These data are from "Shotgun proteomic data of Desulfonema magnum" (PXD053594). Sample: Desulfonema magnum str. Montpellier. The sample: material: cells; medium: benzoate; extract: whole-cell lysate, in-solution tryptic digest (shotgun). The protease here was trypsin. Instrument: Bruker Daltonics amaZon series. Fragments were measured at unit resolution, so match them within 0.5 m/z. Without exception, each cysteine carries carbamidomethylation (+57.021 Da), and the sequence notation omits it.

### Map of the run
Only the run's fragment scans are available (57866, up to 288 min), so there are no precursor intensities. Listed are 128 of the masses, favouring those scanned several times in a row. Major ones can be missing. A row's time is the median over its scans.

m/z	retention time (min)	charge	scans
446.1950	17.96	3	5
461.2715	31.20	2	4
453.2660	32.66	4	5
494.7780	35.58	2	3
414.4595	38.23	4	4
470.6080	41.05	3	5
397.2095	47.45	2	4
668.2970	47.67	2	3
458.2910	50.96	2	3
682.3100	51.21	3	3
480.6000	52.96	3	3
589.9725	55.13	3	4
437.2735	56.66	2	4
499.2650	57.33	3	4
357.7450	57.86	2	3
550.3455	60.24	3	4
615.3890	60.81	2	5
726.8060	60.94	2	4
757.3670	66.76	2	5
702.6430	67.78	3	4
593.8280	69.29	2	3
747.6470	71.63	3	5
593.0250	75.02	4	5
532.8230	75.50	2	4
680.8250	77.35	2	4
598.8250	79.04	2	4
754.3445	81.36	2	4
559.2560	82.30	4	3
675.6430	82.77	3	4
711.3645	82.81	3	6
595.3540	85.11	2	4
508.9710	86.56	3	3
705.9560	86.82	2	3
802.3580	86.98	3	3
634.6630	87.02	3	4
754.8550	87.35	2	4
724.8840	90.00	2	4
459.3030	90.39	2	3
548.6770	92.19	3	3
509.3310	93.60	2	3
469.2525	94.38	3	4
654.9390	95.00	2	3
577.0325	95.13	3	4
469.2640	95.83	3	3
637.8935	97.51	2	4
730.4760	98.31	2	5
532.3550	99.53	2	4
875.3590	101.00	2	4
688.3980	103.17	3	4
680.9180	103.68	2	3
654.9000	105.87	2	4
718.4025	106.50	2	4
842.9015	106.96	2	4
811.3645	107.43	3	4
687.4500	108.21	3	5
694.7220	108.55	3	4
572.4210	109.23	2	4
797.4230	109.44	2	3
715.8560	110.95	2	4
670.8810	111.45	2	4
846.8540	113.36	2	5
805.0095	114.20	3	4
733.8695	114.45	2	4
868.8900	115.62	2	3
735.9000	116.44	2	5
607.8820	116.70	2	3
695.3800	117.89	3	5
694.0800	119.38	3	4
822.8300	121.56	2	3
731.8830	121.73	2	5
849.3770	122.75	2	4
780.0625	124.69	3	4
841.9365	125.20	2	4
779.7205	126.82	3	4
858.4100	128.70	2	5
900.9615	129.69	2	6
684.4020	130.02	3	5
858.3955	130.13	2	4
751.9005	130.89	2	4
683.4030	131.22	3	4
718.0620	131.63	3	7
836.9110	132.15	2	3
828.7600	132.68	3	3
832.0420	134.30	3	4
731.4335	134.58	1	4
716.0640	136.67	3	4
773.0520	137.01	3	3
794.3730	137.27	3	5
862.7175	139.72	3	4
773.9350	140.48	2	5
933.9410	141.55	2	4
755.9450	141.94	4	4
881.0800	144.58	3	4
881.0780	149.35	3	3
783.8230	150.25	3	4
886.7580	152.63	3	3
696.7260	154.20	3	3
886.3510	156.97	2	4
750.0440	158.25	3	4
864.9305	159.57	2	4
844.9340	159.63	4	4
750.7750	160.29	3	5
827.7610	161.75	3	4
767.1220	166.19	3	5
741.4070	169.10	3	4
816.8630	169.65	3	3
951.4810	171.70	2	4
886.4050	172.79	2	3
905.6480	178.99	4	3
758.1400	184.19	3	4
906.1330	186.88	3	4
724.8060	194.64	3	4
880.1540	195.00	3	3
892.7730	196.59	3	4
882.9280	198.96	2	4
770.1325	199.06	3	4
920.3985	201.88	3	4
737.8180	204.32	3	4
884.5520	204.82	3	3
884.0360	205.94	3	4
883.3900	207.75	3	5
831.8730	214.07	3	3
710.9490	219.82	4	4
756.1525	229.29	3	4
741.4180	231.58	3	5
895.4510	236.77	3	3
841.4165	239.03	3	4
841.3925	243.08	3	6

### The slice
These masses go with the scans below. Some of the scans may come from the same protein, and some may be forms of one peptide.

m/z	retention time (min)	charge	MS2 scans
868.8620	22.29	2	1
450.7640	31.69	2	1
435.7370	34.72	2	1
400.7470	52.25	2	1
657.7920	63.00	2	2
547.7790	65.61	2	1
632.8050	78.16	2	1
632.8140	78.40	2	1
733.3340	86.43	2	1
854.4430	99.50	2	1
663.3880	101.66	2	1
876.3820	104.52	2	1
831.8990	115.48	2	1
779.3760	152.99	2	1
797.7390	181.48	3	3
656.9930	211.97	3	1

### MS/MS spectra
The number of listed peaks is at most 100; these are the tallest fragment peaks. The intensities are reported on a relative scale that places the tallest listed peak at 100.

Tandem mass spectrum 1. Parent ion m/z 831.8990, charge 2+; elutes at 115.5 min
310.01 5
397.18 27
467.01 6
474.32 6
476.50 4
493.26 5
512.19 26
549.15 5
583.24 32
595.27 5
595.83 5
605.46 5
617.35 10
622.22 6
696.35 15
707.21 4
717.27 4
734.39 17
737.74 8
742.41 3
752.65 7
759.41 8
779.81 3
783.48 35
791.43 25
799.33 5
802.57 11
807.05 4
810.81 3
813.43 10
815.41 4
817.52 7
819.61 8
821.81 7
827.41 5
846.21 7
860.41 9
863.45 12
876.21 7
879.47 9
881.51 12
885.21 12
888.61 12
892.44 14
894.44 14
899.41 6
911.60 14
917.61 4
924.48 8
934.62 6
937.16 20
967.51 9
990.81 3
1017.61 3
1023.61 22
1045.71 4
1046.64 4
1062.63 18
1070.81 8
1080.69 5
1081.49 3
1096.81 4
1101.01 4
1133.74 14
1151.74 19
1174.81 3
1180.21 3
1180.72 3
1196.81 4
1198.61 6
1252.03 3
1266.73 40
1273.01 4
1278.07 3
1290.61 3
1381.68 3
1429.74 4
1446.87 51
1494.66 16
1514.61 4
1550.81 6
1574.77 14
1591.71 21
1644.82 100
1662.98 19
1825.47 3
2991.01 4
Peptide call: APNINELQSLADYSK (0.99)
Protein: DUF1566 (dnm_076320, A0A975BU58)
Matched peaks: b12 = 1266.73, y7 = 783.48, y5 = 583.24, y3 = 397.18, y4 = 512.19, y14 = 1591.71, b11 = 1151.74, b10-H2O = 1062.63, b7-H2O = 734.39, y13 = 1494.66, y6 = 696.35, b11-H2O = 1133.74, y14-NH3 = 1574.77, y8 = 911.60, y8-NH3 = 894.44, b8-NH3 = 863.45, b9 = 967.51, b6-NH3 = 622.22, b5-NH3 = 493.26, b10 = 1080.69, b13 = 1429.74, b10 isotope = 1081.49

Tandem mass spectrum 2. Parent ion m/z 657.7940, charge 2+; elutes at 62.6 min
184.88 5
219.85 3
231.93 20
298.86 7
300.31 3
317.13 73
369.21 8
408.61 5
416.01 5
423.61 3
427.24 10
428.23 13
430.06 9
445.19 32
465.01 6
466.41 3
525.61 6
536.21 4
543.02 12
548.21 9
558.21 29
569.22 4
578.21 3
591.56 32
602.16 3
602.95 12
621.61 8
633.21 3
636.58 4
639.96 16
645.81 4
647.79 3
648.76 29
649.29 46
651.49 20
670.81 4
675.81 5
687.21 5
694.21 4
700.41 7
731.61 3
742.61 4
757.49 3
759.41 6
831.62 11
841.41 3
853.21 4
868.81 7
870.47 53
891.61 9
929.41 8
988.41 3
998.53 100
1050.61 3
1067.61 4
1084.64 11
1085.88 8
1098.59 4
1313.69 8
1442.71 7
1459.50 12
Peptide call: NDGHYGLIQPSN (0.99)
Protein: Ribosome hibernation promoting factor (raiA, A0A975BJF1)
Matched peaks: b9 = 998.53, y3 = 317.13, b8 = 870.47, parent-H2O²⁺ = 649.29, y4 = 445.19, y5 = 558.21, y4-NH3 = 428.23, y4-H2O = 427.24, b10²⁺ = 548.21, y8 = 891.61, b5-H2O = 569.22, y3-NH3 = 300.31, b7 = 757.49

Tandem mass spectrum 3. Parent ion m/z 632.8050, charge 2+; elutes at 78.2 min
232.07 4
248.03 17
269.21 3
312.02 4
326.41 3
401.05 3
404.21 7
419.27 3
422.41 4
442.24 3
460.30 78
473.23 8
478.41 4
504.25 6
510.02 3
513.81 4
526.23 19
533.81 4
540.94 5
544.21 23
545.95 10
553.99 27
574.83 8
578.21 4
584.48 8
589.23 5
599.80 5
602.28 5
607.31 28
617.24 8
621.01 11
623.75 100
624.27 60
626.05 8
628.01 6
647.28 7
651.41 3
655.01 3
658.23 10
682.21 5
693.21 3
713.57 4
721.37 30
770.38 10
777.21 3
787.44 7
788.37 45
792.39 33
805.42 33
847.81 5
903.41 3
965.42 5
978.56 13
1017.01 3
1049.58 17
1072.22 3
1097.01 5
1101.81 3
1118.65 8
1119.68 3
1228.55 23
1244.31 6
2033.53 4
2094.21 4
Peptide call: GTQWANFPDTK (0.99)
Protein: Phosphoserine aminotransferase (serC, A0A975BW58)
Matched peaks: parent-H2O²⁺ = 623.75, y4 = 460.30, b7-NH3 = 788.37, b7 = 805.42, y7 = 792.39, y6 = 721.37, y5 = 607.31, y9²⁺ = 553.99, b5 = 544.21, b5-H2O = 526.23, y2 = 248.03, y8 = 978.56, b6 = 658.23, b4 = 473.23, b10 = 1118.65, b7-H2O = 787.44, y5-H2O = 589.23, b10 isotope = 1119.68, b3-H2O = 269.21, y4-H2O = 442.24

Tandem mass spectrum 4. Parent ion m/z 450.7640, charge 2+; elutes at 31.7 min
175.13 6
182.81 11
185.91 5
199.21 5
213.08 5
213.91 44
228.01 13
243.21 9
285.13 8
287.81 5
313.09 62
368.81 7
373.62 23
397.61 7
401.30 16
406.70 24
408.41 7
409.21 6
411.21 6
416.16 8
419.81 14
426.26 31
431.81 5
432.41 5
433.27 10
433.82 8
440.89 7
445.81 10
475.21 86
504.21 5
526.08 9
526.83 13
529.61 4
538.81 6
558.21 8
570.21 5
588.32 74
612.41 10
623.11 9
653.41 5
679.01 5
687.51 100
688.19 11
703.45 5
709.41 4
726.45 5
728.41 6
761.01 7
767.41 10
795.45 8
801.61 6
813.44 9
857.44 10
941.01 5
Peptide call: VNVLYHR (0.85); else another sequence or form (0.15)
Protein: Ribosome hibernation promoting factor (raiA, A0A975BJF1)
Matched peaks: y5 = 687.51, y3 = 475.21, y4 = 588.32, b3 = 313.09, b2 = 213.91, b4 = 426.26, y6²⁺ = 401.30, a3 = 285.13, y1 = 175.13, b6 = 726.45, b6-NH3 = 709.41

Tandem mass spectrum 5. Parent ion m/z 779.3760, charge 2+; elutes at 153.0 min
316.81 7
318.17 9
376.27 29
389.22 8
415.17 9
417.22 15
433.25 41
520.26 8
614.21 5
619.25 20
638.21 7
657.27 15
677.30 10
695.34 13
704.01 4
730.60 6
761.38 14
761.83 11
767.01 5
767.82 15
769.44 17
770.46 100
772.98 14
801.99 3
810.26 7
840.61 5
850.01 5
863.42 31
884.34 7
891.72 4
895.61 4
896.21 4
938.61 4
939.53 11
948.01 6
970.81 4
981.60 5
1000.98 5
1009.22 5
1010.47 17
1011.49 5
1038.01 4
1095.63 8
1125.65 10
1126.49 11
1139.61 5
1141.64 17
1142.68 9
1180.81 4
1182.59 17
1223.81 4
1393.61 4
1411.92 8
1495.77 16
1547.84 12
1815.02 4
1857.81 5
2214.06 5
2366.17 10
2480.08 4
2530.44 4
Peptide call: GFLVMFDEWGTQK (0.99)
Protein: Small ribosomal subunit protein bS6 (rpsF, A0A975BK41)
Matched peaks: parent-H2O²⁺ = 770.46, y4 = 433.25, y7 = 863.42, y3 = 376.27, y5 = 619.25, y8 = 1010.47, b10 = 1182.59, y9 = 1141.64, b4 = 417.22, b6 = 695.34, b8 = 939.53, y11²⁺ or b6-H2O = 677.30, b9 = 1125.65, y4-H2O = 415.17, b3 = 318.17, y9 isotope = 1142.68, a4 = 389.22, a5 = 520.26, b7 = 810.26, y8 isotope = 1011.49, b12-H2O = 1393.61

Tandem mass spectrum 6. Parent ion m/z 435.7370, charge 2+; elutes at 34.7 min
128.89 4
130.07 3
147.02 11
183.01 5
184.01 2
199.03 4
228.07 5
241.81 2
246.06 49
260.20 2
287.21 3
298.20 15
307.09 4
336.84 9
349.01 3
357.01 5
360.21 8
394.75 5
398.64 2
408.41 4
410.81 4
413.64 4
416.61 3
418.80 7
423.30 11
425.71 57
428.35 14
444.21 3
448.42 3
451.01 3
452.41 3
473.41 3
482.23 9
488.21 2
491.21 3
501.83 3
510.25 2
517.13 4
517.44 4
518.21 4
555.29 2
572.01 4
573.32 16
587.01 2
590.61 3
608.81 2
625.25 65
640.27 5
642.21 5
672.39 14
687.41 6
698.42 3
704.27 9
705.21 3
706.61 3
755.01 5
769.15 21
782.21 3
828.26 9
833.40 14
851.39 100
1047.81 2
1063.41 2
Peptide call: TPVPDDVK (0.99)
Protein: Aminotransferase (aspC, A0A975BNU9)
Matched peaks: b6 = 625.25, y2 = 246.06, y7 = 769.15, y5 = 573.32, b3 = 298.20, y6 = 672.39, y1 = 147.02, y6²⁺ = 336.84, a5 = 482.23, y2-H2O = 228.07, b2 = 199.03, y5-H2O = 555.29, b5 = 510.25

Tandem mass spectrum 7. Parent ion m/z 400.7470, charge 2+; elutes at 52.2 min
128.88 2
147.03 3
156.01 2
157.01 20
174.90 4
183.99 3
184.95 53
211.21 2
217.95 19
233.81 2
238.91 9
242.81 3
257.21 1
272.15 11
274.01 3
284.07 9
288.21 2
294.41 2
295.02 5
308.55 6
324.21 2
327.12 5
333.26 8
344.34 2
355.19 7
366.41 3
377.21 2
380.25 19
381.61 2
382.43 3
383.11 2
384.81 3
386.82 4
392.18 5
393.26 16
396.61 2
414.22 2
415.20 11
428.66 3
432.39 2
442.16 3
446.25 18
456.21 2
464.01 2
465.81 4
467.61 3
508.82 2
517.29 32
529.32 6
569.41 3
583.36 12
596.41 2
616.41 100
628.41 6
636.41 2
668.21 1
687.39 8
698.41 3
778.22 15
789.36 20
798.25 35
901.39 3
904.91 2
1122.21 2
Peptide call: IAVAIDAK (0.99)
Protein: Imidazole glycerol phosphate synthase subunit HisF (hisF1, A0A975BFP6)
Matched peaks: y6 = 616.41, b2 = 184.95, y5 = 517.29, a2 = 157.01, y2 = 217.95, y4 = 446.25, b6 = 583.36, b3 = 284.07, y3 = 333.26, y7 = 687.39, b4 = 355.19, y1 = 147.03, b7-H2O = 636.41

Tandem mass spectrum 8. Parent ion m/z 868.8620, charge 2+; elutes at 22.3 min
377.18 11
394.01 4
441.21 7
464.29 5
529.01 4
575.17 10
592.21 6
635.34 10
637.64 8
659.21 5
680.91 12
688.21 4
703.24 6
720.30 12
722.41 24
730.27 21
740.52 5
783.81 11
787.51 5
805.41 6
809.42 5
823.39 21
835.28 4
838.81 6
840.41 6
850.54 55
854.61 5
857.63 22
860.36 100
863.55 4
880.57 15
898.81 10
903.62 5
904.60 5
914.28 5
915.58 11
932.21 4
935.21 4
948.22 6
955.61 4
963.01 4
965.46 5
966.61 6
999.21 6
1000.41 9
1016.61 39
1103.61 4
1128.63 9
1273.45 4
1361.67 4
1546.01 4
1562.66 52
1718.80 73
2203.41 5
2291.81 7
Peptide call: YNVSGAQHGTSGNSSDR (0.99)
Protein: Ketose-bisphosphate aldolase family protein (dnm_063300, A0A975GQU4)
Matched peaks: parent-H2O²⁺ = 860.36, b16 = 1562.66, y7 = 722.41, y15²⁺ = 730.27, y8 = 823.39, y9 = 880.57, y14²⁺ or b14²⁺ = 680.91, b7 = 720.30, y3 or b3 = 377.18, y6 = 635.34, b6-NH3 = 575.17, y11-NH3 = 1128.63, y10-NH3 = 1000.41, b8-NH3 = 840.41, b7-NH3 = 703.24, b6 = 592.21, y8-H2O = 805.41, y16²⁺ = 787.51

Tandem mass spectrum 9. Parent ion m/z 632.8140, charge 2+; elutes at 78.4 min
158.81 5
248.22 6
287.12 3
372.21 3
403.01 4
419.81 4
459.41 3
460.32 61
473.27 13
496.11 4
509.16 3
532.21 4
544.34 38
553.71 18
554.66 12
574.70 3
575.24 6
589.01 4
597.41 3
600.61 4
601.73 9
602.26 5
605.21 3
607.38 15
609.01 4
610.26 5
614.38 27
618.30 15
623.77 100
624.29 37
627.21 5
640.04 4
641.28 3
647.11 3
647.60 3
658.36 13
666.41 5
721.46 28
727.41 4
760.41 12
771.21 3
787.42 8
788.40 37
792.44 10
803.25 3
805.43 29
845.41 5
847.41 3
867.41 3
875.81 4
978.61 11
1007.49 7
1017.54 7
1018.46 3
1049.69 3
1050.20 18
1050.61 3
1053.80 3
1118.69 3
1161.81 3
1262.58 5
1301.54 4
Same precursor as scan 3 and at about the same time. Shared peaks include that scan's b10, y2, y4, y5, y6, y7, y8 and y9²⁺.
Peptide call: GTQWANFPDTK (0.99)
Protein: Phosphoserine aminotransferase (serC, A0A975BW58)
Matched peaks: parent-H2O²⁺ = 623.77, y4 = 460.32, b5 = 544.34, b7-NH3 = 788.40, b7 = 805.43, y6 = 721.46, y9²⁺ = 553.71, y5 = 607.38, b4 = 473.27, b6 = 658.36, y8 = 978.61, y7 = 792.44, b7-H2O = 787.42, b9 = 1017.54, y2 = 248.22, b10 = 1118.69, b9 isotope = 1018.46, b3 = 287.12

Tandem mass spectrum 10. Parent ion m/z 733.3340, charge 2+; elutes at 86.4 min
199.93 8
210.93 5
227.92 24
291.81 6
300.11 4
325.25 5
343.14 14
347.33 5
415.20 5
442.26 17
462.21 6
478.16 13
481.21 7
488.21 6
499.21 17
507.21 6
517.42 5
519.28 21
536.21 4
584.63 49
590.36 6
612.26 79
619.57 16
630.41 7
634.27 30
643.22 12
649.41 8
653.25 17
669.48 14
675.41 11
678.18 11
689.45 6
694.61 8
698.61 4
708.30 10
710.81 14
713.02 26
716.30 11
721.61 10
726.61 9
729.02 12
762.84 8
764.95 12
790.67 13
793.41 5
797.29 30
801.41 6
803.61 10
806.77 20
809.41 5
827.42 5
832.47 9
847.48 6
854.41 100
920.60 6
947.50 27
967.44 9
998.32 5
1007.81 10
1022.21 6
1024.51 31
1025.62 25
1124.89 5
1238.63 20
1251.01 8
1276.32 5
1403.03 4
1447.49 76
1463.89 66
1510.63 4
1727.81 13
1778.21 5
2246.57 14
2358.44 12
Peptide call: NLDVGIGYDGDGDR (0.99)
Protein: Phosphomannomutase/phosphoglucomutase (algC, A0A975BN21)
Matched peaks: y8 = 854.41, b6 = 612.26, y10 = 1024.51, y7 = 797.29, y6 = 634.27, b9 = 947.50, y10 isotope = 1025.62, b2 = 227.92, y5 = 519.28, y12 = 1238.63, b5 = 499.21, b4 = 442.26, b7 = 669.48, b3 = 343.14, b8 = 832.47, y9 = 967.44, a2 = 199.93, b5-H2O = 481.21, y4 = 462.21, b3-H2O = 325.25, y3 = 347.33, b2-NH3 = 210.93

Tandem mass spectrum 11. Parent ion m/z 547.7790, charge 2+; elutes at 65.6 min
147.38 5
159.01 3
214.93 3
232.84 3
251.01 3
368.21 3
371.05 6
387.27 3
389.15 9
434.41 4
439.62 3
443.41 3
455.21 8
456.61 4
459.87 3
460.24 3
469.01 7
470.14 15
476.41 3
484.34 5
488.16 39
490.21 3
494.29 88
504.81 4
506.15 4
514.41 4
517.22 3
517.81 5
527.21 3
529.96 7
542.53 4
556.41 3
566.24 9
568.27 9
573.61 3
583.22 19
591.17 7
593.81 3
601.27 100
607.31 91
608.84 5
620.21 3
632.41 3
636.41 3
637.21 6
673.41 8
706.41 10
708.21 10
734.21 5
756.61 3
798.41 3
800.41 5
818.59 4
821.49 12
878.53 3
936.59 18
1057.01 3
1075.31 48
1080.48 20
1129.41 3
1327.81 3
Peptide call: SADDVIPSYK (0.99)
Protein: Phosphomannomutase/phosphoglucomutase (algC, A0A975BN21)
Matched peaks: b6 = 601.27, y5 = 607.31, y4 = 494.29, b5 = 488.16, b6-H2O = 583.22, y8 = 936.59, b5-H2O = 470.14, y7 = 821.49, y6 = 706.41, b4 = 389.15, b4-H2O = 371.05, b2 = 159.01

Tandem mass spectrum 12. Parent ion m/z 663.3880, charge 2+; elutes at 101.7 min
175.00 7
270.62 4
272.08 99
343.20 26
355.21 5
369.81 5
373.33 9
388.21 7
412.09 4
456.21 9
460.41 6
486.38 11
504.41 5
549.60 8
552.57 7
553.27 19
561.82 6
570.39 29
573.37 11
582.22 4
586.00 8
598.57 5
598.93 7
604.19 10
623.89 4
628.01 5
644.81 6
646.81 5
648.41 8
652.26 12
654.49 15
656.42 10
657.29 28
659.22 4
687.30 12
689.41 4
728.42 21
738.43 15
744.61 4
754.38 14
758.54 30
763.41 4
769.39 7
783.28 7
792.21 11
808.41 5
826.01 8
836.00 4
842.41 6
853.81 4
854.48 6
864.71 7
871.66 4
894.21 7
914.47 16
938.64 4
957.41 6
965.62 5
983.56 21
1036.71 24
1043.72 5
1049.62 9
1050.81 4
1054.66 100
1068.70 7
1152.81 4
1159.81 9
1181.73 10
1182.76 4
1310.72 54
Peptide call: AGGLISVASNIAPR (0.99)
Protein: 4-hydroxy-tetrahydrodipicolinate synthase (dapA, A0A975GPY3)
Matched peaks: b12 = 1054.66, y2 = 272.08, y5 = 570.39, y6 = 657.29, y3 = 343.20, b12-H2O = 1036.71, b11 = 983.56, y7 = 728.42, y5-NH3 = 553.27, y9 = 914.47, b9-H2O = 738.43, parent-H2O²⁺ = 654.49, y4 = 456.21, y1 = 175.00, b11-H2O = 965.62, y13²⁺ = 628.01, b5 = 412.09

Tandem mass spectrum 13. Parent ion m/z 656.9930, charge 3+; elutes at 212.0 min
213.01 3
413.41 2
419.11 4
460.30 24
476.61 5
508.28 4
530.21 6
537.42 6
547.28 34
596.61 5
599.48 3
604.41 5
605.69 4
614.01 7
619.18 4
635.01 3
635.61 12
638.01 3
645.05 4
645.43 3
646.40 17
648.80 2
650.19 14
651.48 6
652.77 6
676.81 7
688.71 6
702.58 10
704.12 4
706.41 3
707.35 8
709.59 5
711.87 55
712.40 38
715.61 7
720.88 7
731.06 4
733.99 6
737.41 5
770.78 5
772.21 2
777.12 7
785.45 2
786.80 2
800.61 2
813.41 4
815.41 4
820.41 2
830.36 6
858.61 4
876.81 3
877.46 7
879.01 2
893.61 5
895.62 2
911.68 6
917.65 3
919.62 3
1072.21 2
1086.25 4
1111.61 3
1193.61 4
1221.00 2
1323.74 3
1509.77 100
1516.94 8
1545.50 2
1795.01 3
Peptide call: LTDVFMAVFDAIVSPESK (0.99)
Protein: CBS domain-containing protein (dnm_014110, A0A975BH42)
Matched peaks: b14 = 1509.77, b13²⁺ = 711.87, y5 = 547.28, y4 = 460.30, y6 = 646.40, b13-H2O²⁺ = 702.58, b6 = 707.35, b8 = 877.46, y8 = 830.36, y5-NH3 = 530.21, y8-NH3 = 813.41, b12 = 1323.74, y15²⁺ = 820.41

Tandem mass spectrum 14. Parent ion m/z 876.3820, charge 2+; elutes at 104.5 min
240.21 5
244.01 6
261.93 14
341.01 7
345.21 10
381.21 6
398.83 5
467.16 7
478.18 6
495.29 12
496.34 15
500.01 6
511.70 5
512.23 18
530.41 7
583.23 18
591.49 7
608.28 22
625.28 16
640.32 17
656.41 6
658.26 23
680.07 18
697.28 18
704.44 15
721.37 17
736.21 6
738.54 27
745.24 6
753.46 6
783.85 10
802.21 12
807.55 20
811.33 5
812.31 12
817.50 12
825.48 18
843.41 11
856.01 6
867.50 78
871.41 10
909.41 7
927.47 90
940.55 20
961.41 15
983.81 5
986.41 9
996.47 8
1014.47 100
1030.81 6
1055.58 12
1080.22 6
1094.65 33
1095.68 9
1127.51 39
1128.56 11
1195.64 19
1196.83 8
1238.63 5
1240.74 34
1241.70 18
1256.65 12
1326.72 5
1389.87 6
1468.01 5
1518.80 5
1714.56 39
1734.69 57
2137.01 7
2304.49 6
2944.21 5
Peptide call: DFMYTPGEGEYVESK (0.99)
Protein: CBS domain-containing protein (dnm_014110, A0A975BH42)
Matched peaks: parent-H2O²⁺ = 867.50, b10 = 1127.51, y10 = 1094.65, b5 = 658.26, y5-NH3 = 608.28, y8 = 940.55, y11 = 1195.64, y12²⁺ = 680.07, b5-H2O = 640.32, y5 = 625.28, b7 = 812.31, b10 isotope = 1128.56, y3-H2O = 345.21, y10 isotope = 1095.68, y11 isotope = 1196.83, y13²⁺ = 745.24, b12 = 1389.87, y7 = 811.33, b13 = 1518.80

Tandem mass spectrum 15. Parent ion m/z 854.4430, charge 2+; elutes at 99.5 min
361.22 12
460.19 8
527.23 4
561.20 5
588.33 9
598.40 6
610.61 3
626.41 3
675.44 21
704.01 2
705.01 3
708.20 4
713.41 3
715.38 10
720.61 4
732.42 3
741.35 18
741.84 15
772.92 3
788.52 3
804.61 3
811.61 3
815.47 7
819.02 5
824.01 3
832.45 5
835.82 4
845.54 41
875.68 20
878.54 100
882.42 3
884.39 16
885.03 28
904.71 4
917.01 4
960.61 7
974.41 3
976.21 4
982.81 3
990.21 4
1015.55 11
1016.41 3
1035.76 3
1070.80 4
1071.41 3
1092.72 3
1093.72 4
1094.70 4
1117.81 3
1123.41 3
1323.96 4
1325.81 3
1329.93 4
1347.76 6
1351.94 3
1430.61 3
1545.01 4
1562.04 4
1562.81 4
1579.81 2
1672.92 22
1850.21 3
Peptide call: LLGTCAGCSISQVTLK (0.99)
Protein: Nitrogen fixation protein NifU (nifU, A0A975GQT9)
Matched peaks: parent-H2O²⁺ = 845.54, y6 = 675.44, y8 = 875.68, y14²⁺ = 741.35, y3 = 361.22, b10-H2O = 1015.55, y5 or a6 = 588.33, y4 = 460.19, b8-H2O = 815.47, b6-H2O = 598.40, b13 = 1347.76, b15 = 1562.04, b5-H2O = 527.23, b10-H2O isotope = 1016.41, b14-H2O = 1430.61, y7 = 788.52, y9 = 1035.76, y10 = 1092.72

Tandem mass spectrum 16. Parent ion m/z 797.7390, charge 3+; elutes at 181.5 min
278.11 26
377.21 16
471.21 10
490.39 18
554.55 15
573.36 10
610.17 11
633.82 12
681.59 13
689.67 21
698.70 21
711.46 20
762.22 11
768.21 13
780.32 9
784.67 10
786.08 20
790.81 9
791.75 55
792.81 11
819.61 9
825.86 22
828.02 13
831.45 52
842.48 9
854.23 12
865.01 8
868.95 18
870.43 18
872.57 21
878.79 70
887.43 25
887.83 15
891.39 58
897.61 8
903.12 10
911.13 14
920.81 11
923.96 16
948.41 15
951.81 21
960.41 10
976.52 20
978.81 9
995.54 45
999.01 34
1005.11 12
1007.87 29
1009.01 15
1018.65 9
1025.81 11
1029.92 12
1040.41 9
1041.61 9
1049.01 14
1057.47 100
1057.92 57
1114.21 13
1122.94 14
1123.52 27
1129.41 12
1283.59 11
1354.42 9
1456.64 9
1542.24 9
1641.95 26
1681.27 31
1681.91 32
Peptide call: NSMYNTPPCFAIYTIQLVMK (0.99)
Protein: Phosphoserine aminotransferase (serC, A0A975BW58)
Matched peaks: b18²⁺ = 1057.47, b15-H2O²⁺ = 878.79, y15²⁺ = 891.39, parent-H2O³⁺ = 791.75, y8 = 995.54, b17-H2O²⁺ = 999.01, b19²⁺ = 1123.52, y2 = 278.11, b16²⁺ = 951.81, b6 = 711.46, y4 = 490.39, y3 = 377.21, b15²⁺ = 887.83, y16²⁺ = 948.41, b19-H2O²⁺ = 1114.21, y17²⁺ = 1029.92, b5 = 610.17, b11 = 1283.59, b13²⁺ or a7 = 780.32

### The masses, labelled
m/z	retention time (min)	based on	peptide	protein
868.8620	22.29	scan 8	YNVSGAQHGTSGNSSDR	Ketose-bisphosphate aldolase family protein (A0A975GQU4)
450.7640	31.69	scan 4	VNVLYHR	raiA
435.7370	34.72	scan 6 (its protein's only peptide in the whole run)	TPVPDDVK	aspC (rests on one peptide)
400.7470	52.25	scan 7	IAVAIDAK	hisF1
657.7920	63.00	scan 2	NDGHYGLIQPSN	raiA
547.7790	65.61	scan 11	SADDVIPSYK	algC
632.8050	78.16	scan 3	GTQWANFPDTK	serC
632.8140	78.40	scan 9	GTQWANFPDTK	serC
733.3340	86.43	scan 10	NLDVGIGYDGDGDR	algC
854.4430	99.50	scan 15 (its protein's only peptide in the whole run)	LLGTCAGCSISQVTLK	nifU (rests on one peptide)
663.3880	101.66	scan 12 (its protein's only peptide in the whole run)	AGGLISVASNIAPR	dapA (rests on one peptide)
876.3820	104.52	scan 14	DFMYTPGEGEYVESK	CBS domain-containing protein (A0A975BH42)
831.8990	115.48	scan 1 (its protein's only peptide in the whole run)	APNINELQSLADYSK	DUF1566 (A0A975BU58) (rests on one peptide)
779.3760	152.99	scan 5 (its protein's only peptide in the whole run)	GFLVMFDEWGTQK	rpsF (rests on one peptide)
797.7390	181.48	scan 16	NSMYNTPPCFAIYTIQLVMK	serC
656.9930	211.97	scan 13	LTDVFMAVFDAIVSPESK	CBS domain-containing protein (A0A975BH42)

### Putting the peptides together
- Scans 2 and 4: 2 peptides of Ribosome hibernation promoting factor (raiA, A0A975BJF1). These scans cover residues 160-178 of its 178 residues.
- Scans 3, 9 and 16: 2 peptides of Phosphoserine aminotransferase (serC, A0A975BW58). These scans cover residues 156-166 and 234-253 of its 362 residues.
- Scans 10 and 11: 2 peptides of Phosphomannomutase/phosphoglucomutase (algC, A0A975BN21). These scans cover residues 143-152 and 226-239 of its 449 residues.
- Scans 13 and 14: 2 peptides of CBS domain-containing protein (dnm_014110, A0A975BH42). These scans cover residues 124-138 and 170-187 of its 187 residues.